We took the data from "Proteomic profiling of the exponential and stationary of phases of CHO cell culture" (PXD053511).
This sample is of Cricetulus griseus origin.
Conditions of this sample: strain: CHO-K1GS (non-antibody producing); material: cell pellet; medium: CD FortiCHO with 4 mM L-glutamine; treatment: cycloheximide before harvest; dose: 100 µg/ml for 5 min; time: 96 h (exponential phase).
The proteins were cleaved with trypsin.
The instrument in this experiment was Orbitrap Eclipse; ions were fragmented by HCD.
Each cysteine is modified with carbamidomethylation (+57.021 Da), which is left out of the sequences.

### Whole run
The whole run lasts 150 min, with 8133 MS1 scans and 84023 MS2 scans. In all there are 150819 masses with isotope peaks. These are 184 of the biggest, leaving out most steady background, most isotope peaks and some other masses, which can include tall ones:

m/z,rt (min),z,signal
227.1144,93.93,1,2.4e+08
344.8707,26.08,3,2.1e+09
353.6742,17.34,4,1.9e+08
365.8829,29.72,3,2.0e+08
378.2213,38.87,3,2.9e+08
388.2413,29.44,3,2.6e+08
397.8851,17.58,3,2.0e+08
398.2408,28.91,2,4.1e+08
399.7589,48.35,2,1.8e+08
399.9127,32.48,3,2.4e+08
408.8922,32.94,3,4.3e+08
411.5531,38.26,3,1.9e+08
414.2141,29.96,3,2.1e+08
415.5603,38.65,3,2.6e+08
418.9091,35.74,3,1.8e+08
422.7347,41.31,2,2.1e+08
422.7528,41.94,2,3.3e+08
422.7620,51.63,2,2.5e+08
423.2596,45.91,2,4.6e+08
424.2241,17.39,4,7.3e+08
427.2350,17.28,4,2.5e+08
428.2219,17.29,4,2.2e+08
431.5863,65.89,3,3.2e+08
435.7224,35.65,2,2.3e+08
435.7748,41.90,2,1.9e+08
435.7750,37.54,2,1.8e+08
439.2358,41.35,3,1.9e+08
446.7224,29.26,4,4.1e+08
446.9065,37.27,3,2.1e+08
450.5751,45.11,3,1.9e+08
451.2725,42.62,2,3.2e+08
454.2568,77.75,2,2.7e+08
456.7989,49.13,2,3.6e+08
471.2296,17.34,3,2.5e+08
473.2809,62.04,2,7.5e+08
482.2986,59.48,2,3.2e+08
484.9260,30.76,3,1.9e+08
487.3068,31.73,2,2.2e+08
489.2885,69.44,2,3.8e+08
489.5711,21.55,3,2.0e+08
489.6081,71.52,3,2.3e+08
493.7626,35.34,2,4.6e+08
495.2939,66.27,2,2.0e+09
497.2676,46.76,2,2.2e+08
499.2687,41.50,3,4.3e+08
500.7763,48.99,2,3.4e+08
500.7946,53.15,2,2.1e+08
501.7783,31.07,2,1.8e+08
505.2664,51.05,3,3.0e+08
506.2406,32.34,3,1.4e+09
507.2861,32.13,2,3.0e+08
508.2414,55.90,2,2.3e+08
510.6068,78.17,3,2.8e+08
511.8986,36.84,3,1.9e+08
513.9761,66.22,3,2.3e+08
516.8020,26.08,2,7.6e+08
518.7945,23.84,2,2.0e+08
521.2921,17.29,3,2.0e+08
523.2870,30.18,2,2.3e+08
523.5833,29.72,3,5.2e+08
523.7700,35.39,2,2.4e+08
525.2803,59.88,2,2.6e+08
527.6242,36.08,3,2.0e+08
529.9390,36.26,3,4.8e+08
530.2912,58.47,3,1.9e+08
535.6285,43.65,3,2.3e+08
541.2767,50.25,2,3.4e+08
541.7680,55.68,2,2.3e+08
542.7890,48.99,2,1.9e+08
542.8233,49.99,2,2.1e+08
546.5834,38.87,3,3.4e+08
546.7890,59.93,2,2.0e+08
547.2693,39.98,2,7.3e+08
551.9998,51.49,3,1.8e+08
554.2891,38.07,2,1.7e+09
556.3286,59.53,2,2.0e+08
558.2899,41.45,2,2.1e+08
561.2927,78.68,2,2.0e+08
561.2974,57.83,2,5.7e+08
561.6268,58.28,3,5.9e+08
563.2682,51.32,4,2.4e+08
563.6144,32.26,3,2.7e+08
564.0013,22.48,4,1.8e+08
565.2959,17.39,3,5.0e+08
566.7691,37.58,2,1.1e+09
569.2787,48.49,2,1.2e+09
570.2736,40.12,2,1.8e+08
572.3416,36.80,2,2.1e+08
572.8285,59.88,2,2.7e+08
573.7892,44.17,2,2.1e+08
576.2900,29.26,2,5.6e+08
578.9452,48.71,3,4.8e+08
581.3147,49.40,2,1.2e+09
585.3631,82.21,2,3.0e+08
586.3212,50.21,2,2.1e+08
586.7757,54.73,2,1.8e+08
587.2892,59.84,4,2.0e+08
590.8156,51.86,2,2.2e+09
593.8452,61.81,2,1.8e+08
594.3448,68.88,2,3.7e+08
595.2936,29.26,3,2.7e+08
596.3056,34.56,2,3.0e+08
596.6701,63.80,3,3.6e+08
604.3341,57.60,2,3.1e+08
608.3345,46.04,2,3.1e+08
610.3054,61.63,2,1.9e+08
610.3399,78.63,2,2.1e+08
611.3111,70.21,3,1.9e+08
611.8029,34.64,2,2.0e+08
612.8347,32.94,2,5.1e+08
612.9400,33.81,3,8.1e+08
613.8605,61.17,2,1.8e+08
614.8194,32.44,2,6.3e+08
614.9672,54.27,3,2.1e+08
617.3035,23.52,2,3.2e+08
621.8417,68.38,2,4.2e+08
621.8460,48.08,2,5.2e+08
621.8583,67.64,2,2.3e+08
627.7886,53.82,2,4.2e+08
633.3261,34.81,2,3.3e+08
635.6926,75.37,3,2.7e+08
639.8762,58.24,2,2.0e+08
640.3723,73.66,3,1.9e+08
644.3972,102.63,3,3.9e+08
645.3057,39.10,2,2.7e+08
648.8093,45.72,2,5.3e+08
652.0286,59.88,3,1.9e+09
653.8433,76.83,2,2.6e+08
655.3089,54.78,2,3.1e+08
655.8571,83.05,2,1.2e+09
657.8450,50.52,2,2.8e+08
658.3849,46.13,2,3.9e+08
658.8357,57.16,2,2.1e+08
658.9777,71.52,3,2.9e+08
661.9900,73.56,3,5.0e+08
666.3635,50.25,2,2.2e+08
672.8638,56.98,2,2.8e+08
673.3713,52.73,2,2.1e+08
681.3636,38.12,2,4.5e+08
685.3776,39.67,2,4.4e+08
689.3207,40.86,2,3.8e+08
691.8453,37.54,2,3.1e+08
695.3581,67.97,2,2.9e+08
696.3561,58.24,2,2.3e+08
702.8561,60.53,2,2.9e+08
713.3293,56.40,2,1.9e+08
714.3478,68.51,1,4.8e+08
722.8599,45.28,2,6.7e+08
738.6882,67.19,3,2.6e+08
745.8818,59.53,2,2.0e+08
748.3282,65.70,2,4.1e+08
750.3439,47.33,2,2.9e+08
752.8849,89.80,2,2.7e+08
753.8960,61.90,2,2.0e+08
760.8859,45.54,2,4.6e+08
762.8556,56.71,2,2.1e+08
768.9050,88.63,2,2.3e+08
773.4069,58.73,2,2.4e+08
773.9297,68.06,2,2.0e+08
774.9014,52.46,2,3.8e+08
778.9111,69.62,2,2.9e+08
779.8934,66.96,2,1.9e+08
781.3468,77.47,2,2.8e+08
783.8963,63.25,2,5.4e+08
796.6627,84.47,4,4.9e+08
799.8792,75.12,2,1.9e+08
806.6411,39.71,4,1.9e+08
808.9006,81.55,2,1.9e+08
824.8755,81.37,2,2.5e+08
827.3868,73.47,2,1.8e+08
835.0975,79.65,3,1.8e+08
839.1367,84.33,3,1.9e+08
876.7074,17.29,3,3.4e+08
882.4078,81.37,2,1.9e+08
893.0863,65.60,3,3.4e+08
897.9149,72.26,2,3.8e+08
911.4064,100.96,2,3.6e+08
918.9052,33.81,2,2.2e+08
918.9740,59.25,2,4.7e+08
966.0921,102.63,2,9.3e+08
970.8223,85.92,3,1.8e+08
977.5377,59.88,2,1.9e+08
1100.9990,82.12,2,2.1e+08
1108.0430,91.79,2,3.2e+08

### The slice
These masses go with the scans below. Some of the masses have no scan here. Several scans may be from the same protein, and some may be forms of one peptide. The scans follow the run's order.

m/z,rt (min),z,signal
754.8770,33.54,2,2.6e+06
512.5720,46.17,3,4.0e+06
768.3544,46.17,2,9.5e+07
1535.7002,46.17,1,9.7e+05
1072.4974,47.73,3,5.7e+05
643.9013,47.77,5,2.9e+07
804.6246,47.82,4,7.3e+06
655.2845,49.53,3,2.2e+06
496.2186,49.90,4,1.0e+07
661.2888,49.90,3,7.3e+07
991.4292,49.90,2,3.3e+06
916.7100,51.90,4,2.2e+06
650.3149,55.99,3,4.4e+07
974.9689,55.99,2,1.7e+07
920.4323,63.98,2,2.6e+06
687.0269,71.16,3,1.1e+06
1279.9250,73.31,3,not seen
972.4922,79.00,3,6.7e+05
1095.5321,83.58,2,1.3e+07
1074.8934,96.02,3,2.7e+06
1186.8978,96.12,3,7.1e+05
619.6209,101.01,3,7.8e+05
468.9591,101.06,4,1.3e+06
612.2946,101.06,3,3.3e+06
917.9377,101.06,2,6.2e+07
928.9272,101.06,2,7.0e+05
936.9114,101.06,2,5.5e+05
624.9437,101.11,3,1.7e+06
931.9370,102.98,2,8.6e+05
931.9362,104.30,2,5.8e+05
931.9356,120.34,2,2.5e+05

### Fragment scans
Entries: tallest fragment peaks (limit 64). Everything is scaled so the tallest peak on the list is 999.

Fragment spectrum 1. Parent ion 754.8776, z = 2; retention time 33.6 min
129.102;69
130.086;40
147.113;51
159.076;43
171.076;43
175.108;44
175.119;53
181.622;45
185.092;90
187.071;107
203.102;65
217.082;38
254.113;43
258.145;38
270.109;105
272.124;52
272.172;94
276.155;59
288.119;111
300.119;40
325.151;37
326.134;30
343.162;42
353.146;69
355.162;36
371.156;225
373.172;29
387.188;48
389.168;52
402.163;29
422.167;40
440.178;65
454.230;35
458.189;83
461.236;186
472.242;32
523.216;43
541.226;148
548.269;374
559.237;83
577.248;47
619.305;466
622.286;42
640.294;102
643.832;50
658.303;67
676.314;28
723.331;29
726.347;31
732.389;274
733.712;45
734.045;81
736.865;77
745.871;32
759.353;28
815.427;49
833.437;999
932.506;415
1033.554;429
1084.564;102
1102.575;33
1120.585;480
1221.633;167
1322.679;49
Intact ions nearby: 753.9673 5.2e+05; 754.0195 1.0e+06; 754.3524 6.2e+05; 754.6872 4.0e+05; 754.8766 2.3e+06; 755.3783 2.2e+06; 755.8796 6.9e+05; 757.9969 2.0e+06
Rank 1: ADTTSTVTLASGQEK
Posterior probability: 0.99
Assigned peaks: 129.10: y1-H2O | 130.09: y1-NH3 | 147.11: y1 | 159.08: a2 | 175.11: internal-TT-CO | 185.09: internal-TT-H2O | 187.07: b2 | 203.10: internal-TT | 217.08: internal-DT | 258.15: y2-H2O | 270.11: b3-H2O | 276.16: y2 | 288.12: b3 | 371.16: b4-H2O | 387.19: y3-NH3 | 389.17: b4 | 402.16: internal-SGQE | 458.19: b5-H2O | 461.24: y4 | 548.27: y5 | 559.24: b6-H2O | 577.25: b6 | 619.31: y6 | 658.30: b7-H2O | 676.31: b7 | 732.39: y7 | 745.87: precursor-H2O^2+ | 759.35: b8-H2O | 815.43: y8-H2O | 833.44: y8 | 932.51: y9 | 1033.55: y10 | 1102.58: y11-H2O | 1120.59: y11 | 1221.63: y12 | 1322.68: y13

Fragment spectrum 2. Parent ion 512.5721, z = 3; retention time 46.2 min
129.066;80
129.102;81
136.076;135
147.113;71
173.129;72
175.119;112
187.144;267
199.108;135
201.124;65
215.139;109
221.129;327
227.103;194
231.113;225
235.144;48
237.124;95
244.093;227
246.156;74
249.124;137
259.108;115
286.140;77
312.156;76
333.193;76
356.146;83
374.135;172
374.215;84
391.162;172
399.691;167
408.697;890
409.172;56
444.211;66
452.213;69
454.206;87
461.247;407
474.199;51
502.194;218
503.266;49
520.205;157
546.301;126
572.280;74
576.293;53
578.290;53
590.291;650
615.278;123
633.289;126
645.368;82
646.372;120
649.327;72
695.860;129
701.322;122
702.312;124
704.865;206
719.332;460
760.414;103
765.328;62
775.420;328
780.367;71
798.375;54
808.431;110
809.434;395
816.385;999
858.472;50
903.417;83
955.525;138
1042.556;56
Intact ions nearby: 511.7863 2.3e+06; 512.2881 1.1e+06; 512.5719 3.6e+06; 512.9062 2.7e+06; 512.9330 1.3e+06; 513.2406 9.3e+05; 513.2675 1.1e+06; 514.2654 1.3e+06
Rank 1: EFDQLSPEESQAR
Posterior probability: 0.99
Assigned peaks: 173.13: internal-LS-CO | 175.12: y1 | 199.11: internal-PE-CO | 201.12: internal-LS | 227.10: internal-PE | 244.09: internal-DQ | 246.16: y2 | 249.12: a2 | 259.11: b2-H2O | 356.15: internal-PEE | 374.14: b3-H2O | 374.22: y3 | 391.16: internal-FDQ | 399.69: y7-H2O^2+ | 408.70: y7^2+ | 444.21: internal-DQLS | 452.21: y8^2+ | 461.25: y4 | 502.19: b4-H2O | 520.21: b4 | 572.28: y5-H2O | 590.29: y5 | 615.28: b5-H2O | 633.29: b5 | 701.32: y6-H2O | 702.31: b6-H2O | 719.33: y6 | 798.38: y7-H2O | 816.39: y7 | 903.42: y8

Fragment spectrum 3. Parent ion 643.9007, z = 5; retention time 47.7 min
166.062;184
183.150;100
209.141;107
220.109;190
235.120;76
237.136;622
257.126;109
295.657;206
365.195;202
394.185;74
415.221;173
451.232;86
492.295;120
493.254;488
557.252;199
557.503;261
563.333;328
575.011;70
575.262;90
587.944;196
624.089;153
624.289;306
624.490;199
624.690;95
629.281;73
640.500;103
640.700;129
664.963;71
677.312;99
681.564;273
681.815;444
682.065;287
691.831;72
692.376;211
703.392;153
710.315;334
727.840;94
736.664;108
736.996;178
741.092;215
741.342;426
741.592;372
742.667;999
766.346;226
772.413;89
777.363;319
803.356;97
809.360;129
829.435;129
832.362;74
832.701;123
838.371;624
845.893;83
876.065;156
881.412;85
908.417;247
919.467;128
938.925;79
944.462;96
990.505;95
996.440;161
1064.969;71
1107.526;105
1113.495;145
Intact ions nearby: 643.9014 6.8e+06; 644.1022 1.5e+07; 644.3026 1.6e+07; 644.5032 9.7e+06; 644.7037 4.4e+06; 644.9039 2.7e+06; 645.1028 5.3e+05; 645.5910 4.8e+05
Rank 1: VHQGAPLSEAPHDDAHGNFQYDHEAFLGR
Posterior probability: 0.99
Assigned peaks: 209.14: a2 | 235.12: internal-PH | 237.14: b2 | 257.13: internal-QGA | 295.66: b6^2+ | 365.20: b3 | 394.19: internal-HQGA | 415.22: y7^2+ | 451.23: b9-H2O^2+ | 492.30: y4 | 493.25: b5 | 563.33: y5 | 587.94: y15^3+ | 624.09: y28^5+ | 624.29: y28^5+ M+1 | 624.49: y28^5+ M+2 | 624.69: y28^5+ M+3 | 640.50: precursor-NH3^5+ | 640.70: precursor-NH3^5+ M+1 | 691.83: y11^2+ | 692.38: y6 | 703.39: b7 | 710.32: y18^3+ | 727.84: b14^2+ | 742.67: y19^3+ | 766.35: y20^3+ | 772.41: b8-H2O | 777.36: y13^2+ | 809.36: y21^3+ | 829.44: y7 | 838.37: y22^3+ | 845.89: y14^2+ | 876.07: y23^3+ | 881.41: y15^2+ | 908.42: y24^3+ | 919.47: b9 | 938.93: y16^2+ | 944.46: y8 | 990.51: b10 | 996.44: y17^2+ | 1064.97: y18^2+ | 1107.53: y9 | 1113.50: y19^2+

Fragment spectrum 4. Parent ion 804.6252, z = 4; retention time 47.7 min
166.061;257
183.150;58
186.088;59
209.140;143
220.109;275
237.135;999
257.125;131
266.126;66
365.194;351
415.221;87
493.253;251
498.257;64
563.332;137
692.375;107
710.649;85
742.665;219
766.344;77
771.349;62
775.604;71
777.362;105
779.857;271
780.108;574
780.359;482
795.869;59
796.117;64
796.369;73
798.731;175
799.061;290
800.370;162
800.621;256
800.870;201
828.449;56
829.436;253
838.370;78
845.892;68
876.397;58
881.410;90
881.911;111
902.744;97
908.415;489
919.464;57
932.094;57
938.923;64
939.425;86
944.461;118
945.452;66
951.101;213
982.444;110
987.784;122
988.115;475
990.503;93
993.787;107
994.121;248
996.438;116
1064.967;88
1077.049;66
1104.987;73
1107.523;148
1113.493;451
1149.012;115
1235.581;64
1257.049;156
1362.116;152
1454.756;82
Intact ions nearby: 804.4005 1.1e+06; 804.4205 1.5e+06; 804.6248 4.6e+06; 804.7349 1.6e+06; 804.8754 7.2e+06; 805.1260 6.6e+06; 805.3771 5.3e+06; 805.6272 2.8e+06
Same neutral mass as scan 3, in a different charge state and at about the same time. Recurring here: scan 3's y16^2+, y17^2+, y18^2+, y19^2+, y19^3+, y20^3+, y22^3+ and y24^3+.
Rank 1: VHQGAPLSEAPHDDAHGNFQYDHEAFLGR
Posterior probability: 0.99
Assigned peaks: 186.09: internal-QG | 209.14: a2 | 237.14: b2 | 257.13: internal-QGA | 266.13: internal-HQ | 365.19: b3 | 415.22: y7^2+ | 493.25: b5 | 498.26: internal-PLSEA | 563.33: y5 | 692.38: y6 | 742.67: y19^3+ | 766.34: y20^3+ | 777.36: y13^2+ | 779.86: y28^4+ | 780.11: y28^4+ M+1 | 780.36: y28^4+ M+2 | 800.37: precursor-NH3^4+ | 800.62: precursor-NH3^4+ M+1 | 800.87: precursor-NH3^4+ M+2 | 829.44: y7 | 838.37: y22^3+ | 845.89: y14^2+ | 881.41: y15^2+ | 881.91: y15^2+ M+1 | 908.42: y24^3+ | 919.46: b9 | 932.09: y25^3+ | 938.92: y16^2+ | 939.43: y16^2+ M+1 | 944.46: y8 | 951.10: y26^3+ | 982.44: b19-NH3^2+ | 990.50: b10 | 993.79: y27^3+ | 994.12: y27^3+ M+1 | 996.44: y17^2+ | 1064.97: y18^2+ | 1104.99: y19-NH3^2+ | 1107.52: y9 | 1113.49: y19^2+ | 1149.01: y20^2+ | 1235.58: y10 | 1257.05: y22^2+ | 1362.12: y24^2+

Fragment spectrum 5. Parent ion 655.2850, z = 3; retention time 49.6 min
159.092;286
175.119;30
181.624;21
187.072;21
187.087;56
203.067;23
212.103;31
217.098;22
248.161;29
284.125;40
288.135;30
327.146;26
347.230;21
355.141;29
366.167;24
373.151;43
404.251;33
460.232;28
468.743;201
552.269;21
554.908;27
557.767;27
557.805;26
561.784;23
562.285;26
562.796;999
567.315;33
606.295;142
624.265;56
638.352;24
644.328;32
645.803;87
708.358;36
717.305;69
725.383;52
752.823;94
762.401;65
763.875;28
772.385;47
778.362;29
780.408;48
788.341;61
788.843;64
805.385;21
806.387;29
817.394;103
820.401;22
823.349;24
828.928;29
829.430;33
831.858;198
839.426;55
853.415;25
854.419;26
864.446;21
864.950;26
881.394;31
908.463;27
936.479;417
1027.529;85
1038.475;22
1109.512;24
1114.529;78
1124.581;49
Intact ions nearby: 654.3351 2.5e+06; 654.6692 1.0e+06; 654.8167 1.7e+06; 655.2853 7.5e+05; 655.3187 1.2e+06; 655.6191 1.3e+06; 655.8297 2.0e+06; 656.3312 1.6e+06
Rank 1: DSVSAAWHTYDMDRD(-h2o)GR
Posterior probability: 0.40
Could also be: DSVSAAWHTYDMD(-h2o)RDGR (0.40)
Assigned peaks for the first candidate: 159.09: immonium W | 175.12: y1 | 203.07: b2 | 284.13: b3-H2O | 366.17: y6^2+ | 554.91: y14^3+ | 624.27: y10^2+ | 717.31: y11^2+ | 752.82: y12^2+ | 788.34: y13^2+ | 788.84: y13^2+ M+1 | 823.35: y14-NH3^2+ | 831.86: y14^2+ | 881.39: y15^2+

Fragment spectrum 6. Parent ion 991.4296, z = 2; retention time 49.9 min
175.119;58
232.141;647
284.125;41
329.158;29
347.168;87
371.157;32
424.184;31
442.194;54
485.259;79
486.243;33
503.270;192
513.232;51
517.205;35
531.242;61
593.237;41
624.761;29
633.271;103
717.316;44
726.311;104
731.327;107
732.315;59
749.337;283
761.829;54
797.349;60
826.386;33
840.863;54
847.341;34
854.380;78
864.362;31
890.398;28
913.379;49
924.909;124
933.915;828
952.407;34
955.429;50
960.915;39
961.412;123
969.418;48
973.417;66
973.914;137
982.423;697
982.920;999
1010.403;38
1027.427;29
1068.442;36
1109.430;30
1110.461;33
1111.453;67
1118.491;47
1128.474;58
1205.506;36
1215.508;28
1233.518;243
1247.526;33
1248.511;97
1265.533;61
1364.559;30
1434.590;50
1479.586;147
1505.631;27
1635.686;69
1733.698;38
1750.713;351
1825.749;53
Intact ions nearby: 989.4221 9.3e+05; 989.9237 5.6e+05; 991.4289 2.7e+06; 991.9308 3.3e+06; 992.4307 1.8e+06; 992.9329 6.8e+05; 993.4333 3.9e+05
Rank 1: DSVSAAWHTYDMDRDGR
Posterior probability: 0.99
Assigned peaks: 175.12: y1 | 232.14: y2 | 284.13: b3-H2O | 329.16: y3-H2O | 347.17: y3 | 371.16: b4-H2O | 442.19: b5-H2O | 485.26: y4-H2O | 486.24: y4-NH3 | 503.27: y4 | 513.23: b6-H2O | 517.21: internal-HTYD | 531.24: b6 | 624.76: y10-NH3^2+ | 633.27: y10^2+ | 717.32: b7 | 726.31: y11^2+ | 731.33: y6-H2O | 732.32: y6-NH3 | 749.34: y6 | 761.83: y12^2+ | 797.35: y13^2+ | 826.39: a8 | 840.86: y14^2+ | 847.34: y7-NH3 | 854.38: b8 | 864.36: y7 | 890.40: y15^2+ | 924.91: y16-H2O^2+ | 933.92: y16^2+ | 955.43: b9 | 982.42: precursor-H2O^2+ | 982.92: precursor-NH3^2+ | 1010.40: y8-NH3 | 1027.43: y8 | 1110.46: y9-H2O | 1111.45: y9-NH3 | 1118.49: b10 | 1128.47: y9 | 1215.51: b11-H2O | 1233.52: b11 | 1247.53: y10-H2O | 1248.51: y10-NH3 | 1265.53: y10 | 1364.56: b12 | 1434.59: y11-NH3 | 1479.59: b13 | 1505.63: y12-NH3 | 1635.69: b14 | 1733.70: b15-NH3 | 1750.71: b15

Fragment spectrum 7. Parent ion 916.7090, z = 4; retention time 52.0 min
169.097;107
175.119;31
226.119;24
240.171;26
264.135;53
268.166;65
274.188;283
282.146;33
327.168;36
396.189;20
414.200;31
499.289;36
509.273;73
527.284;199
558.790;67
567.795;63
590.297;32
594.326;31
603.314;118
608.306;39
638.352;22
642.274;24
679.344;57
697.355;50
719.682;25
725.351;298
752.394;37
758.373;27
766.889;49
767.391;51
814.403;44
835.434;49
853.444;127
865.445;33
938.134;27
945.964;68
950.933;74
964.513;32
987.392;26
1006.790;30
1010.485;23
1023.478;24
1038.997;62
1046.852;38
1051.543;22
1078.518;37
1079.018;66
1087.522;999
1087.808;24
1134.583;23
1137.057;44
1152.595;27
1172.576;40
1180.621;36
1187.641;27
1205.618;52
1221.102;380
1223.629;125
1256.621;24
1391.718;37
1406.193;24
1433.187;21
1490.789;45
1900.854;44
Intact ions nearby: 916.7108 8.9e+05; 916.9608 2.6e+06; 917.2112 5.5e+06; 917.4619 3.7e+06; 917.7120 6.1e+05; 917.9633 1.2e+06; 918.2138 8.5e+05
Rank 1: TPNTLPQTPTTAPAVPGEGSVDTEDRKPTASGTDVR
Posterior probability: 0.90
Assigned peaks: 169.10: internal-AP | 175.12: y1 | 226.12: internal-PQ | 268.17: internal-PAV | 274.19: y2 | 327.17: internal-PQT | 396.19: b4-H2O | 414.20: b4 | 499.29: a5 | 509.27: b5-H2O | 527.28: b5 | 594.33: y11^2+ | 725.35: y21^3+ | 752.39: b7 | 758.37: y22^3+ | 766.89: y14^2+ | 767.39: y14^2+ M+1 | 814.40: y24^3+ | 835.43: b8-H2O | 853.44: b8 | 945.96: y18^2+ | 1010.49: y19^2+ | 1039.00: y20^2+ | 1051.54: b10 | 1078.52: y21-H2O^2+ | 1079.02: y21-NH3^2+ | 1087.52: y21^2+ | 1134.58: b11-H2O | 1137.06: y22^2+ | 1152.60: b11 | 1172.58: y23^2+ | 1205.62: b12-H2O | 1221.10: y24^2+ | 1223.63: b12 | 1256.62: y25^2+ | 1391.72: b14 | 1406.19: y28^2+ | 1490.79: b15

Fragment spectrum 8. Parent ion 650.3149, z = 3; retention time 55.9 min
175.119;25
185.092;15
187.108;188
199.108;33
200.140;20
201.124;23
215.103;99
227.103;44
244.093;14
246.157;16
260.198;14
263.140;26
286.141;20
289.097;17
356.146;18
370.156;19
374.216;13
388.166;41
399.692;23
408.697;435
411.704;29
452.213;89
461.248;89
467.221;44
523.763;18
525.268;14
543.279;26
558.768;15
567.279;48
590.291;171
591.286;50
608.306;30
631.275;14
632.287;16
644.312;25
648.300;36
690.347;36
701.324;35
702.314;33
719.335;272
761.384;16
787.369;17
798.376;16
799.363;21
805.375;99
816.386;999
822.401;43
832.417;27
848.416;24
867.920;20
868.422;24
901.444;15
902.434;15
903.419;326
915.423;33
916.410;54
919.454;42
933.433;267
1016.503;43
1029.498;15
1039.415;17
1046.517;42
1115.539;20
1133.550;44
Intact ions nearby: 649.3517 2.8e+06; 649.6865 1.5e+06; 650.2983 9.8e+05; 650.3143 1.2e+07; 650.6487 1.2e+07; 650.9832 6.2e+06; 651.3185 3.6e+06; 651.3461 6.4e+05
Relative to scan 2, this peptide measures about 413.23 Da heavier. The peaks in common include that scan's y3, y4, y5, y6, y7, y7^2+, y8 and y8^2+. Moved by the same mass: that scan's b4 to 933.43 (b8 here), b5 to 1046.52 (b9 here).
Rank 1: DVAKEFDQLSPEESQAR
Posterior probability: 0.99
Assigned peaks: 175.12: y1 | 185.09: internal-SP | 187.11: a2 | 199.11: b4-NH3^2+ | 200.14: internal-AK | 201.12: internal-LS | 215.10: b2 | 227.10: internal-PE | 244.09: internal-DQ | 246.16: y2 | 263.14: b5-H2O^2+ | 286.14: b3 | 356.15: internal-PEE | 374.22: y3 | 399.69: y7-H2O^2+ | 408.70: y7^2+ | 452.21: y8^2+ | 461.25: y4 | 467.22: b8^2+ | 523.76: b9^2+ | 525.27: b5-H2O | 543.28: b5 | 558.77: b10-NH3^2+ | 567.28: b10^2+ | 590.29: y5 | 644.31: precursor-H2O^3+ | 690.35: b6 | 701.32: y6-H2O | 702.31: y6-NH3 | 719.34: y6 | 787.37: b7-H2O | 798.38: y7-H2O | 799.36: y7-NH3 | 805.38: b7 | 816.39: y7 | 867.92: y15^2+ | 868.42: y15^2+ M+1 | 903.42: y8 | 915.42: b8-H2O | 916.41: b8-NH3 | 933.43: b8 | 1016.50: y9 | 1029.50: b9-NH3 | 1046.52: b9 | 1115.54: b10-H2O | 1133.55: b10

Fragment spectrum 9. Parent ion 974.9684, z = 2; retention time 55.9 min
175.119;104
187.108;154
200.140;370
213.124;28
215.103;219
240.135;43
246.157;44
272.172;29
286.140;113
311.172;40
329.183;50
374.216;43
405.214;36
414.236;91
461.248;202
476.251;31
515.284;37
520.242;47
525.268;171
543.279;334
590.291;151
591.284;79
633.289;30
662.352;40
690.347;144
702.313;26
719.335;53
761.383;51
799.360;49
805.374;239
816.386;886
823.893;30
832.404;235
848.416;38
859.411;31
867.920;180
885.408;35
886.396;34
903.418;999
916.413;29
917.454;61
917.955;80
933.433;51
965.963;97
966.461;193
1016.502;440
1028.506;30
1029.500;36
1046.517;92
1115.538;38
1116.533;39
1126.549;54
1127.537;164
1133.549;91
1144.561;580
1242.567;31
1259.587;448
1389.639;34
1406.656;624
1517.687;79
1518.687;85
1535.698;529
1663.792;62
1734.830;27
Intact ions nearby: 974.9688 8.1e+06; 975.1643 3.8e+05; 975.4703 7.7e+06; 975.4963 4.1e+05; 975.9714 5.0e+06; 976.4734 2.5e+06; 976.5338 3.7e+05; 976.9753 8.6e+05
The same neutral mass as scan 8, at another charge and at about the same time. Recurring here: scan 8's y3, y4, y5, y6, y7, y8, y9 and y15^2+.
Rank 1: DVAKEFDQLSPEESQAR
Posterior probability: 0.99
Assigned peaks: 175.12: y1 | 187.11: a2 | 200.14: internal-AK | 215.10: b2 | 246.16: y2 | 286.14: b3 | 311.17: internal-AKE-H2O | 329.18: internal-AKE | 374.22: y3 | 405.21: internal-KEF | 414.24: b4 | 461.25: y4 | 476.25: internal-AKEF | 515.28: a5 | 520.24: internal-KEFD | 525.27: b5-H2O | 543.28: b5 | 590.29: y5 | 662.35: a6 | 690.35: b6 | 702.31: y6-NH3 | 719.34: y6 | 799.36: y7-NH3 | 805.37: b7 | 816.39: y7 | 823.89: y14-NH3^2+ | 832.40: y14^2+ | 859.41: y15-NH3^2+ | 867.92: y15^2+ | 885.41: y8-H2O | 886.40: y8-NH3 | 903.42: y8 | 916.41: b8-NH3 | 917.45: y16^2+ | 917.96: y16^2+ M+1 | 933.43: b8 | 965.96: precursor-H2O^2+ | 966.46: precursor-NH3^2+ | 1016.50: y9 | 1028.51: b9-H2O | 1029.50: b9-NH3 | 1046.52: b9 | 1115.54: b10-H2O | 1116.53: b10-NH3 | 1126.55: y10-H2O | 1127.54: y10-NH3 | 1133.55: b10 | 1144.56: y10 | 1242.57: y11-NH3 | 1259.59: y11 | 1389.64: y12-NH3 | 1406.66: y12 | 1517.69: y13-H2O | 1518.69: y13-H2O M+1 | 1535.70: y13 | 1663.79: y14 | 1734.83: y15

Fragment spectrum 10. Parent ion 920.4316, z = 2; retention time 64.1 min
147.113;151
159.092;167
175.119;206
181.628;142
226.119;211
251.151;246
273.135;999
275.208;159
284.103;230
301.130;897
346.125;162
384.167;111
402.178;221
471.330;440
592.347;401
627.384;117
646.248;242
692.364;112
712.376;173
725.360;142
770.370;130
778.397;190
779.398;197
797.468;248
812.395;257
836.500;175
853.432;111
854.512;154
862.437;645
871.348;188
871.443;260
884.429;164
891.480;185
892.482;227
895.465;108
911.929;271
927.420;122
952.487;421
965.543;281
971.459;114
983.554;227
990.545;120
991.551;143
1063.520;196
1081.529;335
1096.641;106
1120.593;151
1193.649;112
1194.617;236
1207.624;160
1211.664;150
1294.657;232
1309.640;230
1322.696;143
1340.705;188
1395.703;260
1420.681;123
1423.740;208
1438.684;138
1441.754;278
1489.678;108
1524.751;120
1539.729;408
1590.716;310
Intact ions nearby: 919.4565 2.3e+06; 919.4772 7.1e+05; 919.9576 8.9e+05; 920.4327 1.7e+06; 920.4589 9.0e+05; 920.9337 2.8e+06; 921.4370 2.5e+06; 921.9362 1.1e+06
Rank 1: NWTEDIEGGISS(ph)PVKK
Posterior probability: 0.90
Could also be: NWTEDIEGGIS(ph)SPVKK (0.05)
Assigned peaks for the first candidate: 147.11: y1 | 159.09: immonium W | 273.14: a2 | 275.21: y2 | 284.10: b2-NH3 | 301.13: b2 | 346.13: internal-TED | 384.17: b3-H2O | 402.18: b3 | 471.33: y4 | 627.38: y6-H3PO4 | 646.25: b5 | 725.36: y6 | 770.37: y14^2+ | 854.51: y9-H3PO4 | 871.35: b7-NH3 | 871.44: precursor-H3PO4^2+ | 895.47: y8 | 952.49: y9 | 983.55: y10-H3PO4 | 1063.52: y10-H2O | 1081.53: y10 | 1096.64: y11-H3PO4 | 1194.62: y11 | 1211.66: y12-H3PO4 | 1309.64: y12 | 1340.71: y13-H3PO4 | 1420.68: y13-H2O | 1438.68: y13 | 1441.75: y14-H3PO4 | 1539.73: y14

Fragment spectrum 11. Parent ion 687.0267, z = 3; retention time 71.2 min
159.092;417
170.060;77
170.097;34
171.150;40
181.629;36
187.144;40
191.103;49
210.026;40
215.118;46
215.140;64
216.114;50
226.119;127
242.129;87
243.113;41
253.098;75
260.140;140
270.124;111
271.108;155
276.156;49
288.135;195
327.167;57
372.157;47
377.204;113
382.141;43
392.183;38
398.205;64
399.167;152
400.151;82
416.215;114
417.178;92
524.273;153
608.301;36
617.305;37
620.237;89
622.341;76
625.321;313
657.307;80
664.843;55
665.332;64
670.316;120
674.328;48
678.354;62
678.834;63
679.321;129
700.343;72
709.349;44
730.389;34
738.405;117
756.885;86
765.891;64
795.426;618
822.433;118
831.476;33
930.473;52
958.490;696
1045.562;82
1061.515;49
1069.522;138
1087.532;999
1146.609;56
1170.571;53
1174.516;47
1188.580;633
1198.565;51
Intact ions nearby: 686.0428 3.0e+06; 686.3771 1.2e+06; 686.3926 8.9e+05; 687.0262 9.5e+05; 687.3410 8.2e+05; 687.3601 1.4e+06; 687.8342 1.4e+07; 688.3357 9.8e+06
Rank 1: SPHPSSALHFPATSILPQTA
Posterior probability: 0.65
Assigned peaks: 191.10: y2 | 288.14: b6-H2O^2+ | 398.21: y4-H2O | 416.22: y4 | 700.34: b14-H2O^2+ | 709.35: b14^2+ | 756.89: b15-H2O^2+ | 765.89: b15^2+ | 822.43: b16^2+ | 1061.52: b10

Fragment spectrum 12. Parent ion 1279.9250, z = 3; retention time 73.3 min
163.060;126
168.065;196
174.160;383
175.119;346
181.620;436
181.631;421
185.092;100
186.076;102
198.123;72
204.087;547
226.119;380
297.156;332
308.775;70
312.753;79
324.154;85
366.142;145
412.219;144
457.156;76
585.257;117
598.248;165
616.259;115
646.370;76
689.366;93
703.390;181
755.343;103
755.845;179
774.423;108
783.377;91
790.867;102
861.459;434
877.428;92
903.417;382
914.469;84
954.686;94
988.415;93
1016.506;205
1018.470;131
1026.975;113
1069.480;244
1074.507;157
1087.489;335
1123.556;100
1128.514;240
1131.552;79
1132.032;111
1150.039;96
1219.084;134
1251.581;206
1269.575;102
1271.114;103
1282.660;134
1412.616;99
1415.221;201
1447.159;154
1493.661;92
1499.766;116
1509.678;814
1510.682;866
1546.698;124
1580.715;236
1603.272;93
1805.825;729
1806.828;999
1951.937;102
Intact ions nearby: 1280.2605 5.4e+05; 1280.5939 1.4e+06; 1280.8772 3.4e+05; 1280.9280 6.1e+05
Rank 1: ADTTTGSIAGAPEDDKSQSTVPQAPECFDSAGPAGFVR
Posterior probability: 0.90
Assigned peaks: 175.12: y1 | 226.12: internal-GAP | 297.16: internal-PQA | 457.16: internal-PEDD | 616.26: b7-H2O | 646.37: y6 | 703.39: y7 | 755.34: y14^2+ | 755.85: y14^2+ M+1 | 774.42: y8 | 790.87: y15^2+ | 861.46: y9 | 903.42: y17^2+ | 1123.56: y11 | 1269.58: b14-H2O | 1412.62: y13 | 1509.68: y14 | 1510.68: y29^2+ | 1580.72: y15 | 1805.83: y17 | 1806.83: y17 M+1

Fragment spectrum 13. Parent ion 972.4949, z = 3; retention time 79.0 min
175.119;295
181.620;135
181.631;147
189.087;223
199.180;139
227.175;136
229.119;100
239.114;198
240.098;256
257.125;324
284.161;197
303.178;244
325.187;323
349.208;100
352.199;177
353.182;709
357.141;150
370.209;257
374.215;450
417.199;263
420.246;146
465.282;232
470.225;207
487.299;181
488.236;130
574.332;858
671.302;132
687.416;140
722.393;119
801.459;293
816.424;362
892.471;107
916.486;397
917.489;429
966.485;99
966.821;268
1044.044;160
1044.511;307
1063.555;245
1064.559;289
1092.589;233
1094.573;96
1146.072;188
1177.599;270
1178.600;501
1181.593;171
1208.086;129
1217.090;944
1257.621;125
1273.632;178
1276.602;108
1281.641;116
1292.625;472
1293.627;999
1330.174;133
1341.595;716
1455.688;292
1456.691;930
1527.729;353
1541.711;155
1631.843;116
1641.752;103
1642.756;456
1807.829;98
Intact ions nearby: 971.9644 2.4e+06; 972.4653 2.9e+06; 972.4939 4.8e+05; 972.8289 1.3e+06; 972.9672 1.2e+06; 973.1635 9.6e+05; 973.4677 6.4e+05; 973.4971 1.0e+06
Rank 1: QQILPTFPALHQSLPQNQCYMATTK
Posterior probability: 0.90
Assigned peaks: 239.11: b2-H2O | 240.10: b2-NH3 | 257.13: b2 | 349.21: y3 | 352.20: b3-H2O | 353.18: b3-NH3 | 370.21: b3 | 420.25: y4 | 465.28: b4-H2O | 671.30: y11^2+ | 722.39: b13-H2O^2+ | 966.49: precursor-H2O^3+ | 966.82: precursor-NH3^3+ | 1044.51: y18^2+ | 1208.09: y21-H2O^2+ | 1217.09: y21^2+ | 1273.63: y22^2+ | 1330.17: y23^2+ | 1341.60: y11 | 1541.71: y13
Likely interfering peptide: TSIDAYDNFDNISLAQR, 2+, precursor 971.97. Ions: 175.12: y1 | 189.09: b2 | 303.18: y2 | 374.22: y3 | 417.20: b4 | 487.30: y4 | 488.24: b5 | 574.33: y5 | 687.42: y6 | 801.46: y7 | 916.49: y8 | 1063.56: y9 | 1177.60: y10 | 1292.63: y11 | 1455.69: y12 | 1641.75: y14

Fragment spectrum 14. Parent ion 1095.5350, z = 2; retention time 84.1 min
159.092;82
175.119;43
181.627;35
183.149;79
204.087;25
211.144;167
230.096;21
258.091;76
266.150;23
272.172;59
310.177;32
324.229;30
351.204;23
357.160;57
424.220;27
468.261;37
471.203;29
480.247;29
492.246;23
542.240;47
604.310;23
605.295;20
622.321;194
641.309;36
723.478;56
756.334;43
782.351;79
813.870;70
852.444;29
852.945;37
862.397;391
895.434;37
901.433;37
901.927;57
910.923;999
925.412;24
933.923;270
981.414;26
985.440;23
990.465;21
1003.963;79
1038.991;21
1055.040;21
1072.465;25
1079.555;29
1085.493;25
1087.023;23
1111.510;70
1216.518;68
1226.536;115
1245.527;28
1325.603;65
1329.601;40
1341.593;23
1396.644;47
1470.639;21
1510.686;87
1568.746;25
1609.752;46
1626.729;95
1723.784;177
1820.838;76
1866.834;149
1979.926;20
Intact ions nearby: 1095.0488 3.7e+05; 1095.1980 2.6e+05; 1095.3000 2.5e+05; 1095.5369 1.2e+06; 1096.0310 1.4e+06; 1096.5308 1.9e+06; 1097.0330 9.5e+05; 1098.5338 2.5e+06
Rank 1: IPIPCVNAVDSELCPTNYK
Posterior probability: 0.99
Assigned peaks: 183.15: a2 | 211.14: b2 | 310.18: y2 | 324.23: b3 | 357.16: internal-PCV | 424.22: y3 | 471.20: internal-PCVN | 542.24: internal-PCVNA | 604.31: y5-H2O | 605.30: y5-NH3 | 622.32: y5 | 641.31: internal-PCVNAV | 782.35: y6 | 895.43: y7 | 925.41: y16-NH3^2+ | 933.92: y16^2+ | 990.47: y17^2+ | 1038.99: y18^2+ | 1079.56: b10 | 1087.02: precursor-NH3^2+ | 1111.51: y9 | 1226.54: y10 | 1325.60: y11 | 1396.64: y12 | 1510.69: y13 | 1568.75: b14 | 1609.75: y14 | 1866.83: y16 | 1979.93: y17
Likely interfering peptide: IAWPPPAELGSSGSTMEEGFK, 2+, precursor 1096.03. Ions: 351.20: y3 | 468.26: b4 | 480.25: y4 | 1072.47: y10 | 1216.52: y12 | 1329.60: y13 | 1626.73: y16 | 1723.78: y17 | 1820.84: y18

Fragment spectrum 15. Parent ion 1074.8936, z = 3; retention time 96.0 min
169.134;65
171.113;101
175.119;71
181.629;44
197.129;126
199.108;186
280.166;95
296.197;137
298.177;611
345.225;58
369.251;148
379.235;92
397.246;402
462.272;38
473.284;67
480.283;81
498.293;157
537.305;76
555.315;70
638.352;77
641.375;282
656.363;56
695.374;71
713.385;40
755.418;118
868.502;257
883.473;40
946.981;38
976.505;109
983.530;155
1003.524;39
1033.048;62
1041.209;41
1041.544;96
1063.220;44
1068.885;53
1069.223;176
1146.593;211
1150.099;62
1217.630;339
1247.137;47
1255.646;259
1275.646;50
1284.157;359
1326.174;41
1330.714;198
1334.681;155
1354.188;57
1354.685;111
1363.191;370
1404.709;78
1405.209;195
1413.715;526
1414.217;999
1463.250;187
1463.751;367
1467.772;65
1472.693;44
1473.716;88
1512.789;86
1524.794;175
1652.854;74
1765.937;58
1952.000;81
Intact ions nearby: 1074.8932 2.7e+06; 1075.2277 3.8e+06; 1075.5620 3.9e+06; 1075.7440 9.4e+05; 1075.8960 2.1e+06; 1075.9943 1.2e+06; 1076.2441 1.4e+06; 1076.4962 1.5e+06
Rank 1: TPVVTGTGPNFSLGELQGHLAYDLNPAGAGLR
Posterior probability: 0.99
Assigned peaks: 169.13: internal-PV-CO | 171.11: a2 | 175.12: y1 | 197.13: internal-PV | 199.11: b2 | 280.17: b3-H2O | 296.20: internal-PVV | 298.18: b3 | 345.23: y3 | 369.25: a4 | 379.24: b4-H2O | 397.25: b4 | 473.28: y5 | 480.28: b5-H2O | 498.29: b5 | 537.31: b6-H2O | 555.32: b6 | 638.35: b7-H2O | 641.38: y7 | 656.36: b7 | 695.37: b8-H2O | 713.39: b8 | 755.42: y8 | 868.50: y9 | 883.47: y17^2+ | 946.98: b19^2+ | 976.51: y19^2+ | 983.53: y10 | 1003.52: b20^2+ | 1033.05: y20^2+ | 1041.21: y31^3+ | 1041.54: y31^3+ M+1 | 1068.89: precursor-H2O^3+ | 1069.22: precursor-NH3^3+ | 1146.59: y11 | 1150.10: y22^2+ | 1217.63: y12 | 1247.14: y24-NH3^2+ | 1255.65: y24^2+ | 1275.65: y25-NH3^2+ | 1284.16: y25^2+ | 1326.17: y26-NH3^2+ | 1330.71: y13 | 1334.68: y26^2+ | 1354.19: y27-H2O^2+ | 1354.69: y27-NH3^2+ | 1363.19: y27^2+ | 1404.71: y28-H2O^2+ | 1405.21: y28-NH3^2+ | 1413.72: y28^2+ | 1414.22: y28^2+ M+1 | 1463.25: y29^2+ | 1463.75: y29^2+ M+1 | 1467.77: y14 | 1512.79: y30^2+ | 1524.79: y15 | 1652.85: y16 | 1765.94: y17 | 1952.00: y19

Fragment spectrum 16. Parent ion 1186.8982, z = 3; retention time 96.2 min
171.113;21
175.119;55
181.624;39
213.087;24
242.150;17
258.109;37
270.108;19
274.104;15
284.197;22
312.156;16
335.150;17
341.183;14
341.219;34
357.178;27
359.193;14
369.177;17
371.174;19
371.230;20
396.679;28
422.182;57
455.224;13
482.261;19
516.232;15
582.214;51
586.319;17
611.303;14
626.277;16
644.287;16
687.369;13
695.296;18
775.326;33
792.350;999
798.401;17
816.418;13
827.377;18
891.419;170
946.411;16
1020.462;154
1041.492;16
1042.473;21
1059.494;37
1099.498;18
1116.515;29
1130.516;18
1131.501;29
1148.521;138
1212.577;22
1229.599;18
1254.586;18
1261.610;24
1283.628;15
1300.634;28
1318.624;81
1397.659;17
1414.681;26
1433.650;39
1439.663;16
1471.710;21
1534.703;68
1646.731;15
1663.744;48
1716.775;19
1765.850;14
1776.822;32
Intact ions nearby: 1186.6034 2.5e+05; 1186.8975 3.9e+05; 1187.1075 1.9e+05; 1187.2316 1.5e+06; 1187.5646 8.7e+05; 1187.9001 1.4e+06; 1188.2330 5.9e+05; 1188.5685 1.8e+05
Rank 1: GILSSQTENEGLANGPDVLETDGLQEVPLCSCR
Posterior probability: 0.99
Assigned peaks: 171.11: b2 | 175.12: y1 | 213.09: internal-PD | 242.15: internal-LQ | 258.11: internal-QE | 270.11: internal-GPD | 274.10: internal-TDG | 284.20: b3 | 312.16: internal-PDV | 335.15: y2 | 357.18: internal-QEV | 369.18: internal-GPDV | 371.17: internal-PLC | 371.23: b4 | 396.68: y6^2+ | 422.18: y3 | 582.21: y4 | 586.32: b6 | 687.37: b7 | 695.30: y5 | 775.33: y6-NH3 | 792.35: y6 | 798.40: b8-H2O | 816.42: b8 | 891.42: y7 | 1020.46: y8 | 1041.49: b10-H2O | 1042.47: b10-NH3 | 1059.49: b10 | 1099.50: b11-NH3 | 1116.52: b11 | 1130.52: y9-H2O | 1131.50: y9-NH3 | 1148.52: y9 | 1212.58: b12-NH3 | 1229.60: b12 | 1261.61: y10 | 1300.63: b13 | 1318.62: y11 | 1397.66: b14-NH3 | 1414.68: b14 | 1433.65: y12 | 1471.71: b15 | 1534.70: y13 | 1646.73: y14-NH3 | 1663.74: y14 | 1776.82: y15

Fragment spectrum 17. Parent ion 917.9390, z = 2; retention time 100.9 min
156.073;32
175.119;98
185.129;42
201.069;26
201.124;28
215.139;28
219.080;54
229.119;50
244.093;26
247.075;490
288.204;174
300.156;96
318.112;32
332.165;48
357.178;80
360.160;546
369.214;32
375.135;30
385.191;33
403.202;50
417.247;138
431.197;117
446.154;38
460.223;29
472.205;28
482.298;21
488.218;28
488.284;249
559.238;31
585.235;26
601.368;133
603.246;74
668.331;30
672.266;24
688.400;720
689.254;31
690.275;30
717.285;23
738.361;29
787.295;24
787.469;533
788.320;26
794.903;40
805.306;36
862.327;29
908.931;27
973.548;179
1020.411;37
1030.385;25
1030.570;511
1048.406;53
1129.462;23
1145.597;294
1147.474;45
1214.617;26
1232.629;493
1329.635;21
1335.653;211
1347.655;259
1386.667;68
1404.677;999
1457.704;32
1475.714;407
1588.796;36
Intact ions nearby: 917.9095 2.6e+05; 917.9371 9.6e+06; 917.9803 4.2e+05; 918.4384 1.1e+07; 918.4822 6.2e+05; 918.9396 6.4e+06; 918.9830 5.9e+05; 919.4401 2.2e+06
Rank 1: MDLAGDSDGWVSLAELR
Posterior probability: 0.99
Assigned peaks: 175.12: y1 | 185.13: internal-LA | 201.12: internal-SL | 219.08: a2 | 229.12: internal-DL | 244.09: internal-AGD | 247.08: b2 | 288.20: y2 | 300.16: internal-DLA | 332.17: a3 | 357.18: internal-DLAG | 360.16: b3 | 403.20: a4 | 417.25: y3 | 431.20: b4 | 460.22: a5 | 488.22: b5 | 488.28: y4 | 585.24: b6-H2O | 601.37: y5 | 603.25: b6 | 672.27: b7-H2O | 688.40: y6 | 690.28: b7 | 738.36: y14^2+ | 787.30: b8-H2O | 787.47: y7 | 794.90: y15^2+ | 805.31: b8 | 862.33: b9 | 908.93: precursor-H2O^2+ | 973.55: y8 | 1020.41: a10 | 1030.57: y9 | 1048.41: b10 | 1129.46: b11-H2O | 1145.60: y10 | 1147.47: b11 | 1214.62: y11-H2O | 1232.63: y11 | 1329.64: y12-H2O | 1347.66: y12 | 1386.67: y13-H2O | 1404.68: y13 | 1457.70: y14-H2O | 1475.71: y14 | 1588.80: y15

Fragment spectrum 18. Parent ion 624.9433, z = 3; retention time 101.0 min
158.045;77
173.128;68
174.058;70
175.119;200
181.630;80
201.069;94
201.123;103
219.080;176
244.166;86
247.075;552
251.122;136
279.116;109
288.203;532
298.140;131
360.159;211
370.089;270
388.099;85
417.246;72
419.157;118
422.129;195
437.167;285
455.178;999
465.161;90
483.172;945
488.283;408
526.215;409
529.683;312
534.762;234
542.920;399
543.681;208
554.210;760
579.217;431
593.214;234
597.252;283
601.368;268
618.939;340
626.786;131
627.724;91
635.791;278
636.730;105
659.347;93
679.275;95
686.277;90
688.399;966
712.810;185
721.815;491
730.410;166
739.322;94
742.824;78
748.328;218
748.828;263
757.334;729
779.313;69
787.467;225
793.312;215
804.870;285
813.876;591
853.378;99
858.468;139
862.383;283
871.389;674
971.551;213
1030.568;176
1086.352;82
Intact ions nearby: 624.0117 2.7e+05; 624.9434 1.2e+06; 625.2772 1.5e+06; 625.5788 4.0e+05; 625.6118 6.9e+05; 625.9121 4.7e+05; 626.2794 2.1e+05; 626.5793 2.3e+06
Relative to scan 17, this peptide measures about 37.94 Da heavier. Recurring here: that scan's y1, y2, y3, y4, y5, y6, y7 and y9. Shifted by that mass, divided by the ion's charge: scan 17's b10 to 1086.35, y14^2+ to 757.33, y15^2+ to 813.88.
Rank 1: MDLAGDSDGWVSLAELR + a calcium ion in place of two protons (+37.947 Da) (site open)
Posterior probability: 0.90
Assigned peaks: 173.13: internal-SL-CO | 175.12: y1 | 201.12: internal-SL | 219.08: a2 | 247.08: b2 | 288.20: y2 | 360.16: b3 | 417.25: y3 | 488.28: y4 | 542.92: y15^3+ | 601.37: y5 | 618.94: precursor-H2O^3+ | 626.79: y11-H2O^2+ | 635.79: y11^2+ | 688.40: y6 | 712.81: y13-H2O^2+ | 721.82: y13^2+ | 748.33: y14-H2O^2+ | 748.83: y14-H2O^2+ M+1 | 757.33: y14^2+ | 787.47: y7 | 804.87: y15-H2O^2+ | 813.88: y15^2+ | 862.38: y16-H2O^2+ | 871.39: y16^2+ | 1030.57: y9 | 1086.35: b10

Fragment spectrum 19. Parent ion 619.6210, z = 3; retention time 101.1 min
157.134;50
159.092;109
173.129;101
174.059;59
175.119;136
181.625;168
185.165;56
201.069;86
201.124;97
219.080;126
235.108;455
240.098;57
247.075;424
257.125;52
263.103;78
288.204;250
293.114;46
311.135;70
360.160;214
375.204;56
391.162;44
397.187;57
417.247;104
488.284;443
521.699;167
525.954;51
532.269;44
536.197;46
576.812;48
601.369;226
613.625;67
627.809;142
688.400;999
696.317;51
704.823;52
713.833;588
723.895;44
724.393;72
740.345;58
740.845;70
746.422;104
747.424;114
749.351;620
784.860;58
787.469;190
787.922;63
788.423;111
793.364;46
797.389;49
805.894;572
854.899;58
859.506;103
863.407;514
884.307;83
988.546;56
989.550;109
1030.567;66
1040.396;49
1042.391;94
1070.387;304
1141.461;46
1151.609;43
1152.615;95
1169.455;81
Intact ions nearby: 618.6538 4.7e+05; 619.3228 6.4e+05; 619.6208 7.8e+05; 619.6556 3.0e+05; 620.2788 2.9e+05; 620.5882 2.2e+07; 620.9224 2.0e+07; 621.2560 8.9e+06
Against scan 17, this peptide measures about 21.98 Da heavier. Shared peaks include that scan's y1, y2, y3, y4, y5, y6, y7 and y9. Moved by the same mass, divided by the ion's charge: scan 17's b9 to 884.31, b10 to 1070.39, b11 to 1169.46, y14^2+ to 749.35, y15^2+ to 805.89.
Rank 1: MDLAGDSDGWVSLAELR with a sodium ion in place of a proton (+21.982 Da); the site is not settled
Posterior probability: 0.90
Assigned peaks: 159.09: immonium W | 173.13: internal-SL-CO | 175.12: y1 | 201.12: internal-SL | 219.08: a2 | 247.08: b2 | 288.20: y2 | 360.16: b3 | 417.25: y3 | 488.28: y4 | 601.37: y5 | 627.81: y11^2+ | 688.40: y6 | 704.82: y13-H2O^2+ | 713.83: y13^2+ | 740.35: y14-H2O^2+ | 740.85: y14-NH3^2+ | 749.35: y14^2+ | 787.47: y7 | 805.89: y15^2+ | 854.90: y16-NH3^2+ | 863.41: y16^2+ | 884.31: b9 | 1030.57: y9 | 1042.39: a10 | 1070.39: b10 | 1141.46: a11 | 1169.46: b11

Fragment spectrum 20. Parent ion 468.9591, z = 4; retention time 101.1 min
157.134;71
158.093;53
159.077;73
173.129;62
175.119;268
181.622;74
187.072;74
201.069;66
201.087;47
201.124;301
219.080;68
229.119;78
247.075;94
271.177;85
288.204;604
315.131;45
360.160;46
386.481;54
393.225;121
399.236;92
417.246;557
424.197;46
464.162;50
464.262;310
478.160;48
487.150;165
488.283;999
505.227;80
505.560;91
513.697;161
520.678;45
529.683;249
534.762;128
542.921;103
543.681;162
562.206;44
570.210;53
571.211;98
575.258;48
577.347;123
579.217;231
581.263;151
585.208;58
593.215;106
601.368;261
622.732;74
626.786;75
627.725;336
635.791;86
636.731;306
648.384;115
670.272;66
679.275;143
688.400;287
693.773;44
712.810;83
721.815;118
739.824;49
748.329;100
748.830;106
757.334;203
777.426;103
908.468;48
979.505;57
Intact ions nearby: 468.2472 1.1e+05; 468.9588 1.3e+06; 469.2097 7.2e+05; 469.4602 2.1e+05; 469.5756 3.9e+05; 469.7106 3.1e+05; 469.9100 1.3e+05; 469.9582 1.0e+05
Same neutral mass as scan 18, at another charge and at about the same time. Shared peaks include that scan's y2, y3, y4, y5, y6, y11^2+, y13^2+ and y14^2+.
Rank 1: MDLAGDSDGWVSLAELR and a calcium ion in place of two protons (+37.947 Da), position not fixed by the fragments
Posterior probability: 0.90
Assigned peaks: 158.09: y1-NH3 | 173.13: internal-SL-CO | 175.12: y1 | 201.09: internal-AE | 201.12: internal-SL | 219.08: a2 | 229.12: internal-DL | 247.08: b2 | 271.18: y2-NH3 | 288.20: y2 | 360.16: b3 | 399.24: y3-H2O | 417.25: y3 | 488.28: y4 | 601.37: y5 | 626.79: y11-H2O^2+ | 635.79: y11^2+ | 688.40: y6 | 712.81: y13-H2O^2+ | 721.82: y13^2+ | 748.33: y14-H2O^2+ | 748.83: y14-H2O^2+ M+1 | 757.33: y14^2+

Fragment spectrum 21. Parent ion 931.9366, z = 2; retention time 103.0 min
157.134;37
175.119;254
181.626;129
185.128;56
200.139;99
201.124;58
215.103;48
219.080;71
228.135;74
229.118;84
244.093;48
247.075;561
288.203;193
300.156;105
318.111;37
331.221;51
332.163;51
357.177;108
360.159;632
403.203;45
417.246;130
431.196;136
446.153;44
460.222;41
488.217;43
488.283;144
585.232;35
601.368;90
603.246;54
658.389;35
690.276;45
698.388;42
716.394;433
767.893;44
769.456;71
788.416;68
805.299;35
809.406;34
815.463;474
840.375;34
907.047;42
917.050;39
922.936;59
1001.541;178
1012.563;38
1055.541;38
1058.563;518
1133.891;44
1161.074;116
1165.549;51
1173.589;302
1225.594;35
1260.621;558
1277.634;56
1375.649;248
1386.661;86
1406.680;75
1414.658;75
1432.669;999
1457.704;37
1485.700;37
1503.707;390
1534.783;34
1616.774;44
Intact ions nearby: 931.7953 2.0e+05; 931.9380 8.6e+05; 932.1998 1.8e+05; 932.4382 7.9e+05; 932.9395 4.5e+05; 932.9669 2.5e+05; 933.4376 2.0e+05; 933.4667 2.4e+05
Compared with scan 17, this peptide measures about 28.00 Da heavier. Shared peaks include that scan's b6, b7, b8, y1, y2, y3, y4 and y5. Shifted by that mass: scan 17's y6 to 716.39, y7 to 815.46, y8 to 1001.54, y9 to 1058.56, y10 to 1173.59.
Rank 1: MDLAGDSDGWVS(fo)LAELR
Posterior probability: 0.90
Assigned peaks: 157.13: internal-LA-CO | 175.12: y1 | 185.13: internal-LA | 201.12: internal-DL-CO | 215.10: internal-VS(fo) | 219.08: a2 | 229.12: internal-DL | 244.09: internal-AGD | 247.08: b2 | 288.20: y2 | 300.16: internal-DLA | 332.16: a3 | 357.18: internal-DLAG | 360.16: b3 | 403.20: a4 | 417.25: y3 | 431.20: b4 | 460.22: a5 | 488.22: b5 | 488.28: y4 | 585.23: b6-H2O | 601.37: y5 | 603.25: b6 | 690.28: b7 | 698.39: y6-H2O | 716.39: y6 | 805.30: b8 | 815.46: y7 | 922.94: precursor-H2O^2+ | 1001.54: y8 | 1058.56: y9 | 1173.59: y10 | 1260.62: y11 | 1375.65: y12 | 1414.66: y13-H2O | 1432.67: y13 | 1485.70: y14-H2O | 1503.71: y14

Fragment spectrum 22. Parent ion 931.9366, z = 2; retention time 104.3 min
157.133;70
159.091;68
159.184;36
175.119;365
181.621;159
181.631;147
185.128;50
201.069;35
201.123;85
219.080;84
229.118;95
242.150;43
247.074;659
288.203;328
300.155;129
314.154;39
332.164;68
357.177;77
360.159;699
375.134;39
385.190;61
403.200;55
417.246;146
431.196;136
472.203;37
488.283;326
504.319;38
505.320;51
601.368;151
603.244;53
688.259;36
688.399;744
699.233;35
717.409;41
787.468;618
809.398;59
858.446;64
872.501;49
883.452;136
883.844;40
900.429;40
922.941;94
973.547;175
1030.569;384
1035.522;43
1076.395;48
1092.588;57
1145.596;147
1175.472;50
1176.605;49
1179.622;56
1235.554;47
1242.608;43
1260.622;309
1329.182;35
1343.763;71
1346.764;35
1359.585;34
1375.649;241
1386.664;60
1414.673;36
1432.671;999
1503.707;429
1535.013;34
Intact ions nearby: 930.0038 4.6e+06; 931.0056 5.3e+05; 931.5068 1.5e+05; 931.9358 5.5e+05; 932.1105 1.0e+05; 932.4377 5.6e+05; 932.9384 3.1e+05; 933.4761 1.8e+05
Same precursor as scan 21. A modification may sit on another residue here, which would move the fragments between the two sites. Shared peaks include scan 21's y2, y3, y4, y5, y11, y12, y13 and y14.
Rank 1: MDLAGDS(fo)DGWVSLAELR
Posterior probability: 0.90
Assigned peaks: 157.13: internal-LA-CO | 159.09: immonium W | 175.12: y1 | 185.13: internal-LA | 201.12: internal-SL | 219.08: a2 | 229.12: internal-DL | 242.15: internal-LAG | 247.07: b2 | 288.20: y2 | 300.16: internal-DLA | 332.16: a3 | 357.18: internal-DLAG | 360.16: b3 | 403.20: a4 | 417.25: y3 | 431.20: b4 | 488.28: y4 | 601.37: y5 | 603.24: b6 | 688.40: y6 | 787.47: y7 | 973.55: y8 | 1030.57: y9 | 1076.40: b10 | 1145.60: y10 | 1175.47: b11 | 1242.61: y11-H2O | 1260.62: y11 | 1375.65: y12 | 1414.67: y13-H2O | 1432.67: y13 | 1503.71: y14

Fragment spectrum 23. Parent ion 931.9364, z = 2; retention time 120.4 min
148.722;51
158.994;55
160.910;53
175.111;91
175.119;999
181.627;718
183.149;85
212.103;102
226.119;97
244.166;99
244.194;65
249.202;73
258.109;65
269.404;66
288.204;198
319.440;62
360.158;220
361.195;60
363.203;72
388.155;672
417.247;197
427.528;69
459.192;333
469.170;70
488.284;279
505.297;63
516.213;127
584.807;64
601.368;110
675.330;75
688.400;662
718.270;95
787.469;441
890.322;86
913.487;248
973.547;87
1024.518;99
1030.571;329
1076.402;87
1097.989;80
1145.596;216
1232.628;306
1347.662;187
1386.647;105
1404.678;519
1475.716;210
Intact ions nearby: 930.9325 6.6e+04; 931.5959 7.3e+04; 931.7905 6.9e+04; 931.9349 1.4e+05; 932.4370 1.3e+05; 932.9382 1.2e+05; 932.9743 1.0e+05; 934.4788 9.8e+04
Same precursor as scan 21, but 17 min later. A modification may sit on another residue here, which would move the fragments between the two sites. Shared peaks include that scan's y1, y2, y3, y4 and y5.
Rank 1: (fo)-MDLAGDSDGWVSLAELR
Posterior probability: 0.90
Assigned peaks: 175.12: y1 | 288.20: y2 | 360.16: a3 | 388.16: b3 | 417.25: y3 | 459.19: b4 | 488.28: y4 | 516.21: b5 | 601.37: y5 | 688.40: y6 | 718.27: b7 | 787.47: y7 | 890.32: b9 | 973.55: y8 | 1030.57: y9 | 1076.40: b10 | 1145.60: y10 | 1232.63: y11 | 1347.66: y12 | 1404.68: y13 | 1475.72: y14

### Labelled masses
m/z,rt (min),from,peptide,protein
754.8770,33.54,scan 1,ADTTSTVTLASGQEK,Ehmt1
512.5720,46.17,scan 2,EFDQLSPEESQAR,Reticulocalbin-3 (A0A8C2LGE9)
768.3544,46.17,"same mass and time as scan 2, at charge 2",EFDQLSPEESQAR,Reticulocalbin-3 (A0A8C2LGE9)
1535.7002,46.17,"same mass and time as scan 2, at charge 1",EFDQLSPEESQAR,Reticulocalbin-3 (A0A8C2LGE9)
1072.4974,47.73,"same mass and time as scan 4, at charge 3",VHQGAPLSEAPHDDAHGNFQYDHEAFLGR,Reticulocalbin-3 (A0A8C2LGE9)
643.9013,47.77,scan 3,VHQGAPLSEAPHDDAHGNFQYDHEAFLGR,Reticulocalbin-3 (A0A8C2LGE9)
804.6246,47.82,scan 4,VHQGAPLSEAPHDDAHGNFQYDHEAFLGR,Reticulocalbin-3 (A0A8C2LGE9)
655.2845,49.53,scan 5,DSVSAAWHTYDMDRD(-h2o)GR (only a guess),"Reticulocalbin-3 (A0A8C2LGE9), if the peptide is right"
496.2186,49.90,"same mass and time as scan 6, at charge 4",DSVSAAWHTYDMDRDGR,Reticulocalbin-3 (A0A8C2LGE9)
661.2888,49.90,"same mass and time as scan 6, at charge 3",DSVSAAWHTYDMDRDGR,Reticulocalbin-3 (A0A8C2LGE9)
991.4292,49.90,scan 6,DSVSAAWHTYDMDRDGR,Reticulocalbin-3 (A0A8C2LGE9)
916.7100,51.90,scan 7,TPNTLPQTPTTAPAVPGEGSVDTEDRKPTASGTDVR,Ehmt1
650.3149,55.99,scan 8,DVAKEFDQLSPEESQAR,Reticulocalbin-3 (A0A8C2LGE9)
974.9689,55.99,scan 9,DVAKEFDQLSPEESQAR,Reticulocalbin-3 (A0A8C2LGE9)
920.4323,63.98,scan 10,NWTEDIEGGISS(ph)PVKK (site uncertain),Nfic
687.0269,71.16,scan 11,SPHPSSALHFPATSILPQTA (uncertain),"Nfic, if the peptide is right"
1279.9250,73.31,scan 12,ADTTTGSIAGAPEDDKSQSTVPQAPECFDSAGPAGFVR,Ehmt1
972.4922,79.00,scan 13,QQILPTFPALHQSLPQNQCYMATTK,Ehmt1
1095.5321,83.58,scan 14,IPIPCVNAVDSELCPTNYK,Ehmt1
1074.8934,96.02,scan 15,TPVVTGTGPNFSLGELQGHLAYDLNPAGAGLR,Nfic
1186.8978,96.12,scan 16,GILSSQTENEGLANGPDVLETDGLQEVPLCSCR,Ehmt1
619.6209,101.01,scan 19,"MDLAGDSDGWVSLAELR, carrying a sodium ion in place of a proton (+21.982 Da) at an undetermined site",Reticulocalbin-3 (A0A8C2LGE9)
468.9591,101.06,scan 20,MDLAGDSDGWVSLAELR with a calcium ion in place of two protons (+37.947 Da); the site is not settled,Reticulocalbin-3 (A0A8C2LGE9)
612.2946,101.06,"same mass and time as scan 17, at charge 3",MDLAGDSDGWVSLAELR,Reticulocalbin-3 (A0A8C2LGE9)
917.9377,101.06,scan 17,MDLAGDSDGWVSLAELR,Reticulocalbin-3 (A0A8C2LGE9)
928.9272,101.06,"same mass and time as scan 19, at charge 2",MDLAGDSDGWVSLAELR + a sodium ion in place of a proton (+21.982 Da) (site open),Reticulocalbin-3 (A0A8C2LGE9)
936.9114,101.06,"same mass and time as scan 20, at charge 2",MDLAGDSDGWVSLAELR with a calcium ion in place of two protons (+37.947 Da); the site is not settled,Reticulocalbin-3 (A0A8C2LGE9)
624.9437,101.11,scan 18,MDLAGDSDGWVSLAELR with a calcium ion in place of two protons (+37.947 Da); the site is not settled,Reticulocalbin-3 (A0A8C2LGE9)
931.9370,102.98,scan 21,MDLAGDSDGWVS(fo)LAELR,Reticulocalbin-3 (A0A8C2LGE9)
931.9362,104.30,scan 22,MDLAGDS(fo)DGWVSLAELR,Reticulocalbin-3 (A0A8C2LGE9)
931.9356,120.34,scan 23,(fo)-MDLAGDSDGWVSLAELR,Reticulocalbin-3 (A0A8C2LGE9)

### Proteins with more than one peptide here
- Scans 1, 7, 12, 13, 14 and 16: 6 peptides of [histone H3]-lysine(9) N-methyltransferase (Ehmt1, A0A8C2QCS3). These scans cover residues 179-214, 259-283, 498-530, 652-666, 674-711 and 1026-1044 of its 1303 residues.
- Scans 2, 3, 4, 6, 8, 9, 17, 18, 19, 20, 21, 22 and 23: 5 peptides of Reticulocalbin-3 (A0A8C2LGE9). These scans cover residues 34-79, 87-103 and 116-132 of its 328 residues. Scan 5 may belong here too.
- Scans 10 and 15: 2 peptides of Nuclear factor 1 (Nfic, A0A8C2MCW7). These scans cover residues 237-268 and 312-327 of its 439 residues. Scan 11 may belong here too.